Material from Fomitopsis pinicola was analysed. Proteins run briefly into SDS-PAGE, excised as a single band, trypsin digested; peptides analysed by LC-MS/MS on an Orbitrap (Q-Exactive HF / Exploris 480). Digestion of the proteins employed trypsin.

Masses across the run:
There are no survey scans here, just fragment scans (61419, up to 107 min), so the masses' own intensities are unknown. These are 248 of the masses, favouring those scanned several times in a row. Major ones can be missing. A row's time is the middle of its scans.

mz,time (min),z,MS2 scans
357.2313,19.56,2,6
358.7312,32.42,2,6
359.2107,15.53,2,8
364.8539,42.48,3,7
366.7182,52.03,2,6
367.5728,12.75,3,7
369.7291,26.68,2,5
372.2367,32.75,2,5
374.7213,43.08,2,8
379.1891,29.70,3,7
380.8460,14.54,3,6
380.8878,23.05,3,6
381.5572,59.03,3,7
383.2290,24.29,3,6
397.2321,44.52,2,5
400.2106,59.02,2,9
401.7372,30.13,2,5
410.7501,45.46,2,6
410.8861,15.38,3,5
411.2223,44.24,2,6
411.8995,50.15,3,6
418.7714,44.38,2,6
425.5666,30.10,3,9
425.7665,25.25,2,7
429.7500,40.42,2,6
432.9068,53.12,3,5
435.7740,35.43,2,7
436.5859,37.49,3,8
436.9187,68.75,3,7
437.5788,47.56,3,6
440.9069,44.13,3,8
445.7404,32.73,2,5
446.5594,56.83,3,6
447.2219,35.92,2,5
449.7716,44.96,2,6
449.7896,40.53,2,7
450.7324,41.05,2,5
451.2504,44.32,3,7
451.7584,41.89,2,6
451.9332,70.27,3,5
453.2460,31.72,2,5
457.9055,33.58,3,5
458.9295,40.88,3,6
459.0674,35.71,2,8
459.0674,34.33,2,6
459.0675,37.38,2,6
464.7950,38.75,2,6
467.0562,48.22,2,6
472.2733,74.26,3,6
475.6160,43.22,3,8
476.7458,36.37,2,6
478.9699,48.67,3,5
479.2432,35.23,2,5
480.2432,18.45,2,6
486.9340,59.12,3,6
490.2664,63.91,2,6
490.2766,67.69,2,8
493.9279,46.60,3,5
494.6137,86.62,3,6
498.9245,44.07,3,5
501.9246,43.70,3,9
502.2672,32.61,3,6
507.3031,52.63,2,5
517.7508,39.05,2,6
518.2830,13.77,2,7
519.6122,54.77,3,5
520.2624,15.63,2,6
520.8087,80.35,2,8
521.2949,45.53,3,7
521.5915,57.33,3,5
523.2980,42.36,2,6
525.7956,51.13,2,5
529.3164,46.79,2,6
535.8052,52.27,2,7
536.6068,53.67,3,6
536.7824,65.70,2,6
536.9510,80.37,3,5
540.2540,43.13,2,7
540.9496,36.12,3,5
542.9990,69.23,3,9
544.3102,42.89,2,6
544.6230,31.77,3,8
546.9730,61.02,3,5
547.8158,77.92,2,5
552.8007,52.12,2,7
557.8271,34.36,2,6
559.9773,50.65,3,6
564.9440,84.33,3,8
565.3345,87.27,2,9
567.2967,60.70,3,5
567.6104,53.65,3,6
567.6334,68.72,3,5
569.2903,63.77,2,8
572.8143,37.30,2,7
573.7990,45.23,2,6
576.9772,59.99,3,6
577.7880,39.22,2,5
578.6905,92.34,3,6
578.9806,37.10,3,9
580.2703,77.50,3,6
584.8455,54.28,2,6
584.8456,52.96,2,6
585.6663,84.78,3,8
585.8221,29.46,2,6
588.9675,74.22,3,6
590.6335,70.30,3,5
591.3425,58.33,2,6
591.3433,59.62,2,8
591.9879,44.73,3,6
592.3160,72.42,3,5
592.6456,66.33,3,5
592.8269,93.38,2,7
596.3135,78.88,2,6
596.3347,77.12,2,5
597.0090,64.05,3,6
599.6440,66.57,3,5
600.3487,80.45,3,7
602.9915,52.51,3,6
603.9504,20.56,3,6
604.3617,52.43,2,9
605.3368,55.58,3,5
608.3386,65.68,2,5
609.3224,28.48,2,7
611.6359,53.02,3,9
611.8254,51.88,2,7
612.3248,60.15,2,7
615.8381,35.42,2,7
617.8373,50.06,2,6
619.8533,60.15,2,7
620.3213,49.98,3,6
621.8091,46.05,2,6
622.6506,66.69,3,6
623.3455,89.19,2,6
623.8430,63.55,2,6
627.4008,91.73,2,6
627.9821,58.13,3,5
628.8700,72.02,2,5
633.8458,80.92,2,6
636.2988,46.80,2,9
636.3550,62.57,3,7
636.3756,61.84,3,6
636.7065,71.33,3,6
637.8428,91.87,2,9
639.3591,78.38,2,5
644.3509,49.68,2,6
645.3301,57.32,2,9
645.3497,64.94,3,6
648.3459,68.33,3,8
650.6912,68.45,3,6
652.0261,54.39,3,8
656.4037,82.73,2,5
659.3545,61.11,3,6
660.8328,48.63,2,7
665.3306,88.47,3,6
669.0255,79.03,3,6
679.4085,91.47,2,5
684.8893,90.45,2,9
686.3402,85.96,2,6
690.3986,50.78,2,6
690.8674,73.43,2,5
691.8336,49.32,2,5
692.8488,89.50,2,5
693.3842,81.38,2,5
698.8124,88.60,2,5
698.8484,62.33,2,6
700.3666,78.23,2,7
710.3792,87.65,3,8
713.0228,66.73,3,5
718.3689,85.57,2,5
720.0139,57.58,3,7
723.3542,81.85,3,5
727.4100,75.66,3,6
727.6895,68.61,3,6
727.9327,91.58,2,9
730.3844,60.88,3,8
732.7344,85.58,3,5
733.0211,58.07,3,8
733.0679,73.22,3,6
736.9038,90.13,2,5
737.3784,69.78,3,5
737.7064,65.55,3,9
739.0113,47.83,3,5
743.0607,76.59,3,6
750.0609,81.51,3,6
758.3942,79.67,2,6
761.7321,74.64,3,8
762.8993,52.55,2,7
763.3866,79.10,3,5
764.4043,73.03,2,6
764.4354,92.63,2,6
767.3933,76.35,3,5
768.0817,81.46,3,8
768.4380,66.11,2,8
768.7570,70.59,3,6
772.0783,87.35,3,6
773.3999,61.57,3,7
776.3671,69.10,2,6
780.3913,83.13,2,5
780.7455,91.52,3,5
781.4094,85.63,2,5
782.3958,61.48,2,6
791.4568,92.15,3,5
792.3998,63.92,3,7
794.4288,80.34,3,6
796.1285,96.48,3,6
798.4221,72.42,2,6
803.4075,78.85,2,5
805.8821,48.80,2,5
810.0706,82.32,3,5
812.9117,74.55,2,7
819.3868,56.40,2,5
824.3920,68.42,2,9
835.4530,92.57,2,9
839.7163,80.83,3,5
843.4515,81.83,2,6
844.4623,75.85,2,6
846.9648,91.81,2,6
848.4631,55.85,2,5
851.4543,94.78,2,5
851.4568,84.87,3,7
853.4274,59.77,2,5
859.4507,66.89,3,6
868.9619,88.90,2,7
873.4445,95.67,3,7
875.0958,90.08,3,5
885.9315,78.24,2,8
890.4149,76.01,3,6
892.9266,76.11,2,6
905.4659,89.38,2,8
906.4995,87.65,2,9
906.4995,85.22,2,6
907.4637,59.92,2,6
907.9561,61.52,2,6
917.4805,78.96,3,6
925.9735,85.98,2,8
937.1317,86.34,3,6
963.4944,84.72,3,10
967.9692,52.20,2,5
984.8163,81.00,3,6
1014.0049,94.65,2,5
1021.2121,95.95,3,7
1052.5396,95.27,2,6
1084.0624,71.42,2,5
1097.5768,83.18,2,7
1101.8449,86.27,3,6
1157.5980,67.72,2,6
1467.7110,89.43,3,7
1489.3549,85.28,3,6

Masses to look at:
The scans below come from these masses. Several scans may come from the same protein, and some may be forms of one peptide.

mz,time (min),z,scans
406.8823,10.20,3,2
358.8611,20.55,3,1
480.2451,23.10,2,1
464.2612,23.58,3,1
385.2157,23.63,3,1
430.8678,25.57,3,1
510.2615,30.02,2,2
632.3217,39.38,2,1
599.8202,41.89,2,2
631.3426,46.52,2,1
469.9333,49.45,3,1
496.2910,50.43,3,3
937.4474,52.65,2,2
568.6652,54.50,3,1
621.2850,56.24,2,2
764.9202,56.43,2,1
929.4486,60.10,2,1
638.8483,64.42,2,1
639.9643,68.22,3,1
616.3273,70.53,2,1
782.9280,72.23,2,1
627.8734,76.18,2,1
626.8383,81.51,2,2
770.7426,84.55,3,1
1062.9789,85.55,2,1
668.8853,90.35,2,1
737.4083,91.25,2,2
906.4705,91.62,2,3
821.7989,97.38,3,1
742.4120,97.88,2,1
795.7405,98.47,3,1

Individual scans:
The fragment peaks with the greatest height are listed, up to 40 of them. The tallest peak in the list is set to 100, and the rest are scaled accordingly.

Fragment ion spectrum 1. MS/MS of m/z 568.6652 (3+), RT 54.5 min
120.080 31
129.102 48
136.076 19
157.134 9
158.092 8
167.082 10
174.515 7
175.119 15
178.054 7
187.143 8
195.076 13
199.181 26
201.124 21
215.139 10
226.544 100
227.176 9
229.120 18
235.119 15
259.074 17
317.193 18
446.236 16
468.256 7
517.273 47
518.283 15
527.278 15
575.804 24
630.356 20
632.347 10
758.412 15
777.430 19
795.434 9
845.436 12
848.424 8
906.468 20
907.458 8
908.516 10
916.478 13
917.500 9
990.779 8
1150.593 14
Rank 1: LLTLLPHASPQGSTLR [secure]
Peak assignments:
| m/z | ion |
|---|---|
| 199.181 | a2 |
| 575.804 | y11 2+ |
| 527.278 | y10 2+ |
| 758.412 | y7 |
| 175.119 | y1 |
| 1150.593 | y11 |
| 916.478 | y9 |
| 845.436 | y8 |
| 632.347 | y12 2+ |
| 227.176 | b2 |
| 158.092 | y1-NH3 |
Probably mixed in: QM[Oxidation]VEYKEFLAEAAR, 3+, precursor 567.62. Ions: y3 317.193, y4 446.236, y5 517.273, y6 630.356, y7 777.430, y8 906.468

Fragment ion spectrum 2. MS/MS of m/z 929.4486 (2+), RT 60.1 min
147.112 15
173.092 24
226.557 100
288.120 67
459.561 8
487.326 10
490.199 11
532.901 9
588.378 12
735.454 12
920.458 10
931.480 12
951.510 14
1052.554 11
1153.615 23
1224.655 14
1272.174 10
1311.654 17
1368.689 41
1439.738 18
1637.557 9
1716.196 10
Rank 1: TADMAGSATTSEFTGAVIK [secure]
Peak assignments:
| m/z | ion |
|---|---|
| 288.120 | b3 |
| 1368.689 | y14 |
| 173.092 | b2 |
| 1153.615 | y11 |
| 1439.738 | y15 |
| 1311.654 | y13 |
| 147.112 | y1 |
| 1224.655 | y12 |
| 951.510 | y9 |
| 735.454 | y7 |
| 588.378 | y6 |
| 490.199 | b5 |
| 1052.554 | y10 |
| 920.458 | precursor-H2O 2+ |
| 487.326 | y5 |

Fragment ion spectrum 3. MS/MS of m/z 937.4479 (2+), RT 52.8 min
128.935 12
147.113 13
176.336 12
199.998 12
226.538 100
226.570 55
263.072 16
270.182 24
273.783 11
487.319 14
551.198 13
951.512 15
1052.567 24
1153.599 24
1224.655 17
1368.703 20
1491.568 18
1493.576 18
Against scan 2, this peptide measures about 16.00 Da heavier. The peaks in common include that scan's y1, y5, y9, y10, y11, y12 and y14.
Rank 1: TADM[Oxidation]AGSATTSEFTGAVIK [probable]
Peak assignments:
| m/z | ion |
|---|---|
| 1052.567 | y10 |
| 1153.599 | y11 |
| 1368.703 | y14 |
| 1224.655 | y12 |
| 951.512 | y9 |
| 487.319 | y5 |
| 147.113 | y1 |

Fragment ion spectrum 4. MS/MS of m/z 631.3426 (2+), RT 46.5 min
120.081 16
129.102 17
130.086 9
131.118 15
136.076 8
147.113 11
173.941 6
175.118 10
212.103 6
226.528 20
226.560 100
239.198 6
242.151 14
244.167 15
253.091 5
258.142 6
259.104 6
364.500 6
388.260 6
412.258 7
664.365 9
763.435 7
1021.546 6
Rank 1: IQQEVFEIQK [secure]
Peak assignments:
| m/z | ion |
|---|---|
| 129.102 | y1-H2O |
| 120.081 | imm(F) |
| 242.151 | b2 |
| 147.113 | y1 |
| 664.365 | y5 |
| 130.086 | y1-NH3 |
| 763.435 | y6 |
| 258.142 | y2-NH3 |

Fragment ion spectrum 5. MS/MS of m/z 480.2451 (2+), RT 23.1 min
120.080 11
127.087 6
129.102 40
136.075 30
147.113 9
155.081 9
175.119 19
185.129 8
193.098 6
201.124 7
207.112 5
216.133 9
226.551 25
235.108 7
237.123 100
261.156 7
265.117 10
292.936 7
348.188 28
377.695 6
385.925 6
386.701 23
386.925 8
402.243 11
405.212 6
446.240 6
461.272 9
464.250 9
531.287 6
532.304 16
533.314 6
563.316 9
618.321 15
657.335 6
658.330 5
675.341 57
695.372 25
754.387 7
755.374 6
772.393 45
Rank 1: TYYAISNK [secure]
Peak assignments:
| m/z | ion |
|---|---|
| 237.123 | a2 |
| 129.102 | y1-H2O |
| 136.075 | imm(Y) |
| 348.188 | y3 |
| 695.372 | y6 |
| 532.304 | y5 |
| 265.117 | b2 |
| 461.272 | y4 |
| 147.113 | y1 |
| 261.156 | y2 |
Probably mixed in: SKFTVTPGSEQVR, 3+, precursor 479.26. Ions: y1 175.119, b2 216.133, y3 402.243, b4 464.250, y4 531.287, b5 563.316, y5 618.321, y6 675.341, y7 772.393

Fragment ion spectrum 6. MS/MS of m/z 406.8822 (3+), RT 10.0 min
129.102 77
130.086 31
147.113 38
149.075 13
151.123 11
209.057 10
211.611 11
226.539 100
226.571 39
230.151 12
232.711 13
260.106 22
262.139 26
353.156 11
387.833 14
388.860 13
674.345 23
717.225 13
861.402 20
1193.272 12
Rank 1: KTKPSTAQDDK [probable]
Peak assignments:
| m/z | ion |
|---|---|
| 129.102 | y1-H2O |
| 147.113 | y1 |
| 130.086 | y1-NH3 |
| 262.139 | y2 |
| 861.402 | y8 |
| 230.151 | b2 |

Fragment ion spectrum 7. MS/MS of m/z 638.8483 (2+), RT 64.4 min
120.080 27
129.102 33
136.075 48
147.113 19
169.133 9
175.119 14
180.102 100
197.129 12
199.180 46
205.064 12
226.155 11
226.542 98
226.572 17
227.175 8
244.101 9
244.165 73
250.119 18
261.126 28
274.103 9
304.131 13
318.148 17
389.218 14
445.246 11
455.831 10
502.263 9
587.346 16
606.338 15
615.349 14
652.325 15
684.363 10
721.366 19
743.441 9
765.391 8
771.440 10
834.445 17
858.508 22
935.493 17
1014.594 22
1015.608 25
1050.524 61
Rank 1: IIDTIDNAFVR [secure]
Peak assignments:
| m/z | ion |
|---|---|
| 1050.524 | y9 |
| 199.180 | a2 |
| 120.080 | imm(F) |
| 721.366 | y6 |
| 935.493 | y8 |
| 834.445 | y7 |
| 606.338 | y5 |
| 175.119 | y1 |
| 227.175 | b2 |

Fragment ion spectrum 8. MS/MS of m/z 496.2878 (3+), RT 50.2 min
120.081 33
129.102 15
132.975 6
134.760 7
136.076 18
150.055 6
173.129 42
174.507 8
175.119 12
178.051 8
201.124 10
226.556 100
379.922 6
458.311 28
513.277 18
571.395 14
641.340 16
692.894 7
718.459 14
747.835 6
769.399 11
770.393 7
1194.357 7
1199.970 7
Rank 1: VRDAAQQFILVAR [secure]
Peak assignments:
| m/z | ion |
|---|---|
| 120.081 | b2-NH3 2+ |
| 458.311 | y4 |
| 513.277 | b5 |
| 641.340 | b6 |
| 718.459 | y6 |
| 571.395 | y5 |
| 175.119 | y1 |
| 769.399 | b7 |

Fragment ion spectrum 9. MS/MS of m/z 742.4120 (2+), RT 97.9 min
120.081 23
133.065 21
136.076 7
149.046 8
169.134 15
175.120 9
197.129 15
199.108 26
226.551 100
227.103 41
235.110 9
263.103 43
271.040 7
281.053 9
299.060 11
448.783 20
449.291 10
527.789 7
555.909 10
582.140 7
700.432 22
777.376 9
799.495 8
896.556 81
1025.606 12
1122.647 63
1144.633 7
Rank 1: FDVPEPVLAVLER [secure]
Peak assignments:
| m/z | ion |
|---|---|
| 896.556 | y8 |
| 1122.647 | y10 |
| 263.103 | b2 |
| 227.103 | PE internal |
| 199.108 | PE-CO internal |
| 120.081 | imm(F) |
| 700.432 | y6 |
| 448.783 | y8 2+ |
| 169.134 | VP-CO internal |
| 197.129 | VP internal |
| 1025.606 | y9 |
| 175.120 | y1 |
| 235.110 | a2 |
| 799.495 | y7 |

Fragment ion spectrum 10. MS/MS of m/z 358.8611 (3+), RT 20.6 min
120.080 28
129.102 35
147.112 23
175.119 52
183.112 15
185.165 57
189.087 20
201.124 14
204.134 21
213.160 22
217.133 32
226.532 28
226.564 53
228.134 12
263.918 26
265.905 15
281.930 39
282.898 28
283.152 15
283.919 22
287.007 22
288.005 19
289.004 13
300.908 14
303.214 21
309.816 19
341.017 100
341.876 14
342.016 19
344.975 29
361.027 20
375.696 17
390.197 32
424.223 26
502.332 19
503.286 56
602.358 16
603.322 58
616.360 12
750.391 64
Rank 1: INPFGNEKR [secure]
Peak assignments:
| m/z | ion |
|---|---|
| 750.391 | y6 |
| 603.322 | y5 |
| 175.119 | y1 |
| 120.080 | imm(F) |
| 424.223 | y7 2+ |
| 303.214 | y2 |
| 375.696 | y6 2+ |
| 283.152 | y7 3+ |
| 228.134 | b2 |

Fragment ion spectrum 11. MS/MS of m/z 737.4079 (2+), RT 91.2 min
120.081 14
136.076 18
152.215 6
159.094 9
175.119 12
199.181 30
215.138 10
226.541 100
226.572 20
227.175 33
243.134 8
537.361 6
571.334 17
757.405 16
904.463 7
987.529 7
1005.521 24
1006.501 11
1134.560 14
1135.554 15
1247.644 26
Rank 1: IILETFGEPLWR [secure]
Peak assignments:
| m/z | ion |
|---|---|
| 227.175 | b2 |
| 199.181 | a2 |
| 1247.644 | y10 |
| 1005.521 | y8 |
| 571.334 | y4 |
| 757.405 | y6 |
| 1135.554 | y9 iso1 |
| 120.081 | imm(F) |
| 1134.560 | y9 |
| 175.119 | y1 |
| 215.138 | LE-CO internal |
| 159.094 | imm(W) |
| 243.134 | LE internal |
| 904.463 | y7 |

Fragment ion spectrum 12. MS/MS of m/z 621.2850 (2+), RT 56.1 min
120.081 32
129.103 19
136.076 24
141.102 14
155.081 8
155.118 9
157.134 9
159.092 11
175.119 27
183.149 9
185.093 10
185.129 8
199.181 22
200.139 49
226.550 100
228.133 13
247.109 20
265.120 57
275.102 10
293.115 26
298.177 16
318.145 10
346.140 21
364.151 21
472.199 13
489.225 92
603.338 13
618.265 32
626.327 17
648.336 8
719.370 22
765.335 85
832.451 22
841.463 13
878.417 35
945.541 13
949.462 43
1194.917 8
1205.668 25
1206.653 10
Rank 1: EYALFEPGC[Carbamidomethyl]R [secure]
Peak assignments:
| m/z | ion |
|---|---|
| 489.225 | y4 |
| 765.335 | y6 |
| 265.120 | a2 |
| 949.462 | y8 |
| 878.417 | y7 |
| 618.265 | y5 |
| 120.081 | imm(F) |
| 175.119 | y1 |
| 293.115 | b2 |
| 136.076 | imm(Y) |
| 364.151 | b3 |
| 346.140 | b3-H2O |
| 472.199 | y4-NH3 |
| 275.102 | b2-H2O |
| 157.134 | AL-CO internal |
| 155.081 | PG internal |
| 185.129 | AL internal |
Probably mixed in: SPILIATDVASR, 2+, precursor 621.86. Ions: b2 185.093, b3 298.177, y6 648.336, y7 719.370, y8 832.451, y9 945.541

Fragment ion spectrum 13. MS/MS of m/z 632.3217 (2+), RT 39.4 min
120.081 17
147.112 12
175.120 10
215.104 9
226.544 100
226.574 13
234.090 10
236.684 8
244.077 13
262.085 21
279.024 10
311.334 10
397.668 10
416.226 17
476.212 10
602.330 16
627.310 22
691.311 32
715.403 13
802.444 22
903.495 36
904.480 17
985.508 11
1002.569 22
Rank 1: C[Carbamidomethyl]TVTSLGLQER [secure]
Peak assignments:
| m/z | ion |
|---|---|
| 903.495 | y8 |
| 1002.569 | y9 |
| 802.444 | y7 |
| 262.085 | b2 |
| 602.330 | y5 |
| 244.077 | b2-H2O |
| 715.403 | y6 |
| 234.090 | a2 |
| 175.120 | y1 |

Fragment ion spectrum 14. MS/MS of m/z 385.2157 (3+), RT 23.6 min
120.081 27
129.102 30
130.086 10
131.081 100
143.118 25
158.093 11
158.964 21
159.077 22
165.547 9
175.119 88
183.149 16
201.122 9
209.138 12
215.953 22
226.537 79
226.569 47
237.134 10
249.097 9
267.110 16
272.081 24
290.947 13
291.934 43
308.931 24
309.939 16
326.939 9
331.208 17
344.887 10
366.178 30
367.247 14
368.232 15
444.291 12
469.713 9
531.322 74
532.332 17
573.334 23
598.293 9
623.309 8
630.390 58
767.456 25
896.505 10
Rank 1: SAVEHVSIVGR [secure]
Peak assignments:
| m/z | ion |
|---|---|
| 131.081 | a2 |
| 175.119 | y1 |
| 531.322 | y5 |
| 630.390 | y6 |
| 366.178 | VEH internal |
| 767.456 | y7 |
| 159.077 | b2 |
| 331.208 | y3 |
| 267.110 | EH internal |
| 209.138 | HV-CO internal |
| 444.291 | y4 |
| 158.093 | y1-NH3 |
| 237.134 | HV internal |
| 896.505 | y8 |
| 249.097 | EH-H2O internal |
| 201.122 | SI internal |
| 623.309 | b6 |

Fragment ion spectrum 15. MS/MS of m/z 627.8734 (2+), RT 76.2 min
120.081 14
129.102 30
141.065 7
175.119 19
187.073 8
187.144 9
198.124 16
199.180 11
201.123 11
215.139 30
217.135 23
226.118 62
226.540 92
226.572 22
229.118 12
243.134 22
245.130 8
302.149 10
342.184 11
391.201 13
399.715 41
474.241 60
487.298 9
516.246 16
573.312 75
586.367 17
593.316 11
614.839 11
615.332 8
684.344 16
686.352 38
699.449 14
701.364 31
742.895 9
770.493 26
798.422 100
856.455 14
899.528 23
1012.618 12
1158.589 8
Rank 1: ELLEAIVIQAR [secure]
Peak assignments:
| m/z | ion |
|---|---|
| 215.139 | a2 |
| 770.493 | y7 |
| 899.528 | y8 |
| 243.134 | b2 |
| 175.119 | y1 |
| 586.367 | y5 |
| 699.449 | y6 |
| 1012.618 | y9 |
| 487.298 | y4 |

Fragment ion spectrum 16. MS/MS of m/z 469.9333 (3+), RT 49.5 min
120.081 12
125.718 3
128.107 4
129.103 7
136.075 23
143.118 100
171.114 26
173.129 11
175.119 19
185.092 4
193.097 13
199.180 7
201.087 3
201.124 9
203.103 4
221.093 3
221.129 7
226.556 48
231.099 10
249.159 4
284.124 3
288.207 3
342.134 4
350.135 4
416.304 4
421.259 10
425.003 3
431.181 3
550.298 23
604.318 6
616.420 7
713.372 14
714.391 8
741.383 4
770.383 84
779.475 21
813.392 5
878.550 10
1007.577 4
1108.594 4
Rank 1: VAETEVYSLIKR [secure]
Peak assignments:
| m/z | ion |
|---|---|
| 143.118 | a2 |
| 171.114 | b2 |
| 136.075 | imm(Y) |
| 779.475 | y6 |
| 175.119 | y1 |
| 878.550 | y7 |
| 616.420 | y5 |
| 1007.577 | y8 |
| 416.304 | y3 |
| 431.181 | AETE internal |

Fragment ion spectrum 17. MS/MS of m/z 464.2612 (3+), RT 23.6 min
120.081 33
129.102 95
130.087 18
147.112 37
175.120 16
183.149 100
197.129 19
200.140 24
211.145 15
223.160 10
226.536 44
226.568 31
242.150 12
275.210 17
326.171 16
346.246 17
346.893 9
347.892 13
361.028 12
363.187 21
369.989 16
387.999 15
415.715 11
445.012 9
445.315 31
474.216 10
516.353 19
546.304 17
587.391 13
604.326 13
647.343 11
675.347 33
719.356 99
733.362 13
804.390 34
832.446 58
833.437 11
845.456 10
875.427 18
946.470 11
Rank 1: FRLEEEAAVAKK [secure]
Peak assignments:
| m/z | ion |
|---|---|
| 129.102 | y1-H2O |
| 147.112 | y1 |
| 804.390 | b6 |
| 675.347 | b5 |
| 120.081 | imm(F) |
| 445.315 | y4 |
| 516.353 | y5 |
| 875.427 | b7 |
| 130.087 | y1-NH3 |
| 546.304 | b4 |
| 346.246 | y3 |
| 275.210 | y2 |
| 587.391 | y6 |
| 242.150 | AAV internal |
| 946.470 | b8 |
| 223.160 | y4 2+ |
Probably mixed in: PIDLQTDK, 2+, precursor 465.25. Ions: b2 211.145, b3 326.171, y3 363.187, y6 719.356, y7 832.446

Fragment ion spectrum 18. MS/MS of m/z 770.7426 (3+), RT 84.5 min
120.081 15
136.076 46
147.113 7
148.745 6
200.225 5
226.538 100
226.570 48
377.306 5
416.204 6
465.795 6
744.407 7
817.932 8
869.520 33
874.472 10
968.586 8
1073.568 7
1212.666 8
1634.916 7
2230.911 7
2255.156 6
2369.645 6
Rank 1: AGYGTILFFEDQVPVRELQK [probable]
Peak assignments:
| m/z | ion |
|---|---|
| 136.076 | imm(Y) |
| 869.520 | y7 |
| 120.081 | imm(F) |
| 874.472 | y14 2+ |
| 968.586 | y8 |
| 817.932 | y13 2+ |
| 147.113 | y1 |

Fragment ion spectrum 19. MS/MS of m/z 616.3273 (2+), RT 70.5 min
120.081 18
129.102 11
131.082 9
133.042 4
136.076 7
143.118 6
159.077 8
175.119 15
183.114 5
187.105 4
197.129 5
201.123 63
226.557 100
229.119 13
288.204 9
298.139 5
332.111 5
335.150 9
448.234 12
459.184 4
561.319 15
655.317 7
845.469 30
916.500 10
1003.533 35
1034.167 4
Rank 1: DISAGNLLLC[Carbamidomethyl]R [secure]
Peak assignments:
| m/z | ion |
|---|---|
| 201.123 | a2 |
| 1003.533 | y9 |
| 845.469 | y7 |
| 175.119 | y1 |
| 561.319 | y4 |
| 229.119 | b2 |
| 448.234 | y3 |
| 916.500 | y8 |
| 335.150 | y2 |
| 131.082 | SA-CO internal |
| 159.077 | SA internal |
| 298.139 | b3-H2O |
| 133.042 | imm(C(cam)) |

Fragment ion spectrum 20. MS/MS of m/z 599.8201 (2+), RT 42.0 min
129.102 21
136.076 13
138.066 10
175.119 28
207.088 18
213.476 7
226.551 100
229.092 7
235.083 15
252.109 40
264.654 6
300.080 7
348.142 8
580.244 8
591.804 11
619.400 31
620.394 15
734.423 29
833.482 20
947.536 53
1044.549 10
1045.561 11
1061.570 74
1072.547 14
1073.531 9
Rank 1: HNNVDFAIIR [secure]
Peak assignments:
| m/z | ion |
|---|---|
| 1061.570 | y9 |
| 947.536 | y8 |
| 252.109 | b2 |
| 619.400 | y5 |
| 734.423 | y6 |
| 175.119 | y1 |
| 833.482 | y7 |
| 235.083 | b2-NH3 |
| 1045.561 | y9-NH3 iso1 |
| 1044.549 | y9-NH3 |
| 580.244 | b5 |
| 348.142 | b3-H2O |
| 229.092 | NN internal |

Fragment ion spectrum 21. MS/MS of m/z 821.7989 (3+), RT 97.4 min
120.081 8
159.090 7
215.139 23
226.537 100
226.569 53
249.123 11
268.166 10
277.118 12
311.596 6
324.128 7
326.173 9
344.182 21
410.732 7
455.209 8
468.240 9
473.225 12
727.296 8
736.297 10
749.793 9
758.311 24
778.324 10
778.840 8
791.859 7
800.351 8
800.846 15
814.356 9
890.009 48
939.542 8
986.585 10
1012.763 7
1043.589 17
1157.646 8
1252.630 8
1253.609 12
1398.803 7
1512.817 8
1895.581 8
Rank 1: ELTELVPGILNQLGPDSLASLRK [uncertain]
Peak assignments:
| m/z | ion |
|---|---|
| 890.009 | y17 2+ |
| 215.139 | a2 |
| 344.182 | b3 |
| 1043.589 | y10 |
| 473.225 | b4 |
| 268.166 | PGI internal |
| 326.173 | b3-H2O |
| 939.542 | y18 2+ |
| 455.209 | b4-H2O |

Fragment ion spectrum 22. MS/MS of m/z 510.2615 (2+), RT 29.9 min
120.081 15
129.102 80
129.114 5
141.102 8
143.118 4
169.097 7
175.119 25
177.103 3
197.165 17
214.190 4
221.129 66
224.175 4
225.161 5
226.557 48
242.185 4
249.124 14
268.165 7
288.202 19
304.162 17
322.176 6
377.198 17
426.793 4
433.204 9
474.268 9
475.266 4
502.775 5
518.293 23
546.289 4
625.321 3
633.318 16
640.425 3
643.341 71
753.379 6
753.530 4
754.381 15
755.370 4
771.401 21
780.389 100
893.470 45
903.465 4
Rank 1: TFQPIEER [secure]
Peak assignments:
| m/z | ion |
|---|---|
| 643.341 | y5 |
| 221.129 | a2 |
| 175.119 | y1 |
| 771.401 | y6 |
| 304.162 | y2 |
| 377.198 | y6-H2O 2+ |
| 120.081 | imm(F) |
| 754.381 | y6-NH3 |
| 249.124 | b2 |
| 433.204 | y3 |
| 322.176 | y5 2+ |
| 129.114 | imm(R) |
| 546.289 | y4 |

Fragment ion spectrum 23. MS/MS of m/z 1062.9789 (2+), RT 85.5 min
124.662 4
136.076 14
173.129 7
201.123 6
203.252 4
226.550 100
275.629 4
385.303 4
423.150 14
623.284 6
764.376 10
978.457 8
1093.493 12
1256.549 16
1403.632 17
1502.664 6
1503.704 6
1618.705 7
Rank 1: SLYGSDVFYDVDSQTWSR [probable]
Peak assignments:
| m/z | ion |
|---|---|
| 1403.632 | y11 |
| 1256.549 | y10 |
| 423.150 | YGSD internal |
| 136.076 | imm(Y) |
| 1093.493 | y9 |
| 764.376 | y6 |
| 978.457 | y8 |
| 173.129 | a2 |
| 1502.664 | y12 |
| 201.123 | b2 |

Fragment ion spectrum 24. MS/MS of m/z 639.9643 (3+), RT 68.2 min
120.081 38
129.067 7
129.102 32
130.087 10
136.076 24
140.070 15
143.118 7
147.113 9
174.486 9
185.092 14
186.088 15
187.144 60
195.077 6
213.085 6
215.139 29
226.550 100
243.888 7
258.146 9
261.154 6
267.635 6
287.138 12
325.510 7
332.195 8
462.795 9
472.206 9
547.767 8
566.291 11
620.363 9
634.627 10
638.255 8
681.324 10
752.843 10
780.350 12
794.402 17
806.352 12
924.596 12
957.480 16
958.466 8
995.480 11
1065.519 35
Rank 1: QTGQFFDHYIDSFGQK [secure]
Peak assignments:
| m/z | ion |
|---|---|
| 120.081 | imm(F) |
| 129.102 | y1-H2O |
| 136.076 | imm(Y) |
| 794.402 | y7 |
| 957.480 | y8 |
| 806.352 | b7-H2O |
| 287.138 | b3 |
| 566.291 | y5 |
| 681.324 | y6 |
| 130.087 | y1-NH3 |
| 258.146 | y2-NH3 |
| 147.113 | y1 |
| 472.206 | b8-H2O 2+ |
| 332.195 | y3 |
| 547.767 | y9 2+ |
| 213.085 | b2-NH3 |

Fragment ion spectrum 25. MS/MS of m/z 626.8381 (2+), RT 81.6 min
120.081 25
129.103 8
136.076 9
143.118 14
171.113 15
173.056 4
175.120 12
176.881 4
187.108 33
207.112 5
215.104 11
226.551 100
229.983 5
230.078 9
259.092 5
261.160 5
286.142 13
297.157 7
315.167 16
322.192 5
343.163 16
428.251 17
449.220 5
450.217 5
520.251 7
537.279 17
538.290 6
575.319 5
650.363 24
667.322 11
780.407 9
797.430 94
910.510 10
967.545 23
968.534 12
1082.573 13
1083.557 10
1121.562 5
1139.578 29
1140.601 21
Rank 1: LGDGLFLNTFR [secure]
Peak assignments:
| m/z | ion |
|---|---|
| 797.430 | y6 |
| 1139.578 | y10 |
| 120.081 | imm(F) |
| 650.363 | y5 |
| 967.545 | y8 |
| 537.279 | y4 |
| 343.163 | b4 |
| 315.167 | a4 |
| 171.113 | b2 |
| 143.118 | a2 |
| 286.142 | b3 |
| 1082.573 | y9 |
| 175.120 | y1 |
| 910.510 | y7 |
| 230.078 | GDG internal |
| 780.407 | y6-NH3 |
| 520.251 | y4-NH3 |
| 1121.562 | y10-H2O |
| 322.192 | y2 |
| 261.160 | LF internal |
| 173.056 | GD internal |

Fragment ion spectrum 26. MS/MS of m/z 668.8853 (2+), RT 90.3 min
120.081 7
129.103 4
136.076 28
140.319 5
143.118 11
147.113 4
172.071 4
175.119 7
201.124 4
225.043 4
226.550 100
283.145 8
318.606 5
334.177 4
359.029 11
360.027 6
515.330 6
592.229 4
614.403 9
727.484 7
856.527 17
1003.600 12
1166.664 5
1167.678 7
Rank 1: AVYFELVQVLR [secure]
Peak assignments:
| m/z | ion |
|---|---|
| 136.076 | imm(Y) |
| 856.527 | y7 |
| 1003.600 | y8 |
| 143.118 | a2 |
| 614.403 | y5 |
| 727.484 | y6 |
| 175.119 | y1 |
| 120.081 | imm(F) |
| 1167.678 | y9 iso1 |
| 515.330 | y4 |
| 1166.664 | y9 |
| 334.177 | b3 |

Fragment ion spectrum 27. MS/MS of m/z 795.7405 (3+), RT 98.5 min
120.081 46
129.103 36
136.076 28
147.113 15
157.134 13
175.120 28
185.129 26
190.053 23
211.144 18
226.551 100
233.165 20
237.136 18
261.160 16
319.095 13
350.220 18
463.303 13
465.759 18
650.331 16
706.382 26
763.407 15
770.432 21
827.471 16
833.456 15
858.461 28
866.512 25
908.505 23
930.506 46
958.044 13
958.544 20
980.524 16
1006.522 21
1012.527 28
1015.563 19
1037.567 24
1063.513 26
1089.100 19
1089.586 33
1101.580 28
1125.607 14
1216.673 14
Rank 1: HLGLDNLADNIASATFDVINSGK [uncertain]
Peak assignments:
| m/z | ion |
|---|---|
| 120.081 | imm(F) |
| 129.103 | y1-H2O |
| 1063.513 | b10 |
| 650.331 | b6 |
| 980.524 | y9 |
| 147.113 | y1 |
| 763.407 | b7 |

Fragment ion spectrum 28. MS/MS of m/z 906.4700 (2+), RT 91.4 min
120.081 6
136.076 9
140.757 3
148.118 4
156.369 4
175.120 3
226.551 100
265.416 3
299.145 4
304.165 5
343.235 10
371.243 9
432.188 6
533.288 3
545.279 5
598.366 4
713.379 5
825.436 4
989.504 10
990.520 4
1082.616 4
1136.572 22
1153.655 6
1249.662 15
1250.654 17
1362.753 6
Rank 1: AGYGTILFFEDQVPVR [probable]
Peak assignments:
| m/z | ion |
|---|---|
| 1136.572 | y9 |
| 1249.662 | y10 |
| 989.504 | y8 |
| 136.076 | imm(Y) |
| 371.243 | y3 |
| 432.188 | b5-H2O |
| 1362.753 | y11 |
| 120.081 | imm(F) |
| 545.279 | b6-H2O |
| 598.366 | y5 |
| 175.120 | y1 |

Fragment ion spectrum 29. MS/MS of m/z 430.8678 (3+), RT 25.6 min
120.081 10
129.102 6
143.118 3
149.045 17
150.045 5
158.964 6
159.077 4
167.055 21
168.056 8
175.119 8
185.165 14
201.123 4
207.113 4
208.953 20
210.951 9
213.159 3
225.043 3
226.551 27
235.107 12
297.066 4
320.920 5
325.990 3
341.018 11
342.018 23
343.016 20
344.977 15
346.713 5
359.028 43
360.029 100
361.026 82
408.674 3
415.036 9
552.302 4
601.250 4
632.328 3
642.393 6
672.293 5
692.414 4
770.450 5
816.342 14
Rank 1: VIDFGSAC[Carbamidomethyl]HER [probable]
Peak assignments:
| m/z | ion |
|---|---|
| 816.342 | y7 |
| 185.165 | a2 |
| 120.081 | imm(F) |
| 175.119 | y1 |
| 672.293 | y5 |
| 601.250 | y4 |
| 213.159 | b2 |
| 408.674 | y7 2+ |

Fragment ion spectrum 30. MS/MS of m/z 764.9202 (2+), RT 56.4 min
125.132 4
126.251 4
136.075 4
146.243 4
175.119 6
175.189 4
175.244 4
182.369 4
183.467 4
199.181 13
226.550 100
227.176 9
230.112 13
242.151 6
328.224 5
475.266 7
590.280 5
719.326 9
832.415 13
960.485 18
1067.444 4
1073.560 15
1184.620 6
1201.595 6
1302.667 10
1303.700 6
Rank 1: LLTQLQLEDQATR [secure]
Peak assignments:
| m/z | ion |
|---|---|
| 960.485 | y8 |
| 1073.560 | y9 |
| 199.181 | a2 |
| 832.415 | y7 |
| 230.112 | TQ internal |
| 1302.667 | y11 |
| 227.176 | b2 |
| 719.326 | y6 |
| 475.266 | y4 |
| 175.119 | y1 |
| 242.151 | QL internal |
| 328.224 | b3 |

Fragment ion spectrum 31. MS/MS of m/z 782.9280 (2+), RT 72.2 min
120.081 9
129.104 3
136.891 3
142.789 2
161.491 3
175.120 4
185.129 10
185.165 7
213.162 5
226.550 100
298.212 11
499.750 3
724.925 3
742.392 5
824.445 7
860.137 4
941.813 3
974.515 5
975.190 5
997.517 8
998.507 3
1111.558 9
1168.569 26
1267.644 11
Rank 1: LAIVGGGPSAFYVASR [probable]
Peak assignments:
| m/z | ion |
|---|---|
| 1168.569 | y12 |
| 1267.644 | y13 |
| 298.212 | b3 |
| 185.129 | b2 |
| 120.081 | imm(F) |
| 1111.558 | y11 |
| 997.517 | y9 |
| 742.392 | y6 |
| 175.120 | y1 |

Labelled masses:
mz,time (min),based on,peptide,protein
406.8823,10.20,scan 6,KTKPSTAQDDK,Nascent polypeptide-associated complex subunit beta (S8E661)
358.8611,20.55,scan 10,INPFGNEKR,Protein kinase domain-containing protein (S8EUX0)
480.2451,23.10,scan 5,TYYAISNK,Nitroreductase domain-containing protein (S8DVH2)
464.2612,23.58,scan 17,FRLEEEAAVAKK,Protein kinase domain-containing protein (S8EUX0)
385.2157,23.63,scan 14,SAVEHVSIVGR,"NADPH:adrenodoxin oxidoreductase, mitochondrial (S8E3G4)"
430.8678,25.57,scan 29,VIDFGSAC[Carbamidomethyl]HER,Protein kinase domain-containing protein (S8EIJ1)
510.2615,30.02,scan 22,TFQPIEER,Nitroreductase domain-containing protein (S8DVH2)
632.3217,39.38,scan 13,C[Carbamidomethyl]TVTSLGLQER,Exportin-1/Importin-beta-like domain-containing protein (S8E4K2)
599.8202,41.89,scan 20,HNNVDFAIIR,"Isocitrate dehydrogenase [NAD] subunit 1, mitochondrial (S8EFH1)"
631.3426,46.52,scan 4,IQQEVFEIQK,Exportin-1/Importin-beta-like domain-containing protein (S8E4K2)
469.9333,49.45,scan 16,VAETEVYSLIKR,Protein kinase domain-containing protein (S8EUX0)
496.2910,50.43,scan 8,VRDAAQQFILVAR,Exportin-1/Importin-beta-like domain-containing protein (S8E4K2)
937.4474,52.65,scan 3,TADM[Oxidation]AGSATTSEFTGAVIK,"Isocitrate dehydrogenase [NAD] subunit 1, mitochondrial (S8EFH1)"
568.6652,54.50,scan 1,LLTLLPHASPQGSTLR,"NADPH:adrenodoxin oxidoreductase, mitochondrial (S8E3G4)"
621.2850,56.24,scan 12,EYALFEPGC[Carbamidomethyl]R,"Isocitrate dehydrogenase [NAD] subunit 1, mitochondrial (S8EFH1)"
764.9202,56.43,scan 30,LLTQLQLEDQATR,UBC core domain-containing protein (S8FRB1)
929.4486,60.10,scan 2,TADMAGSATTSEFTGAVIK,"Isocitrate dehydrogenase [NAD] subunit 1, mitochondrial (S8EFH1)"
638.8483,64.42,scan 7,IIDTIDNAFVR,NAD-binding protein (S8DZ23)
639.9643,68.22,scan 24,QTGQFFDHYIDSFGQK,Protein kinase domain-containing protein (S8EIJ1)
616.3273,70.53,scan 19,DISAGNLLLC[Carbamidomethyl]R,Protein kinase domain-containing protein (S8EUX0)
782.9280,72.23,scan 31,LAIVGGGPSAFYVASR,"NADPH:adrenodoxin oxidoreductase, mitochondrial (S8E3G4)"
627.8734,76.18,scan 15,ELLEAIVIQAR,UBC core domain-containing protein (S8FRB1)
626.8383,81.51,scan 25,LGDGLFLNTFR,"Isocitrate dehydrogenase [NAD] subunit 1, mitochondrial (S8EFH1)"
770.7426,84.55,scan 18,AGYGTILFFEDQVPVRELQK,Nitroreductase domain-containing protein (S8DVH2)
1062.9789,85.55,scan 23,SLYGSDVFYDVDSQTWSR,Protein kinase domain-containing protein (S8EUX0)
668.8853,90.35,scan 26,AVYFELVQVLR,Exportin-1/Importin-beta-like domain-containing protein (S8E4K2)
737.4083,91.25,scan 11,IILETFGEPLWR,Protein kinase domain-containing protein (S8EUX0)
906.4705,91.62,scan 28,AGYGTILFFEDQVPVR,Nitroreductase domain-containing protein (S8DVH2)
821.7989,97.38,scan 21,ELTELVPGILNQLGPDSLASLRK (uncertain),"Nascent polypeptide-associated complex subunit beta (S8E661), if the peptide is right"
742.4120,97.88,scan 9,FDVPEPVLAVLER,"NADPH:adrenodoxin oxidoreductase, mitochondrial (S8E3G4)"
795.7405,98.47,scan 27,HLGLDNLADNIASATFDVINSGK (uncertain),"Isocitrate dehydrogenase [NAD] subunit 1, mitochondrial (S8EFH1), if the peptide is right"

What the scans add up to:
- Scans 1, 9, 14 and 31: 4 peptides of NADPH:adrenodoxin oxidoreductase, mitochondrial (FOMPIDRAFT_1079005, S8E3G4, Fomitopsis schrenkii). These scans cover residues 6-37 and 183-206 of its 464 residues.
- Scans 2, 3, 12, 20 and 25: 4 peptides of Isocitrate dehydrogenase [NAD] subunit 1, mitochondrial (FOMPIDRAFT_73511, S8EFH1, Fomitopsis schrenkii). These scans cover residues 145-154, 214-224, 291-300 and 352-370 of its 374 residues. Scan 27 may belong here too.
- Scans 4, 8, 13 and 26: 4 peptides of Exportin-1/Importin-beta-like domain-containing protein (FOMPIDRAFT_1163505, S8E4K2, Fomitopsis schrenkii). These scans cover residues 38-47, 436-446, 901-911 and 1023-1035 of its 1049 residues.
- Scans 5, 18, 22 and 28: 4 peptides of Nitroreductase domain-containing protein (FOMPIDRAFT_1025316, S8DVH2, Fomitopsis schrenkii). These scans cover residues 50-57, 127-146 and 223-230 of its 236 residues.
- Scans 10, 11, 16, 17, 19 and 23: 6 peptides of Protein kinase domain-containing protein (FOMPIDRAFT_86274, S8EUX0, Fomitopsis schrenkii). These scans cover residues 344-352, 406-429, 450-467, 495-506 and 536-546 of its 817 residues.
- Scans 15 and 30: 2 peptides of UBC core domain-containing protein (FOMPIDRAFT_1162518, S8FRB1, Fomitopsis schrenkii). These scans cover residues 472-482 and 873-885 of its 885 residues.
- Scans 24 and 29: 2 peptides of Protein kinase domain-containing protein (FOMPIDRAFT_1112907, S8EIJ1, Fomitopsis schrenkii). These scans cover residues 257-267 and 342-357 of its 894 residues.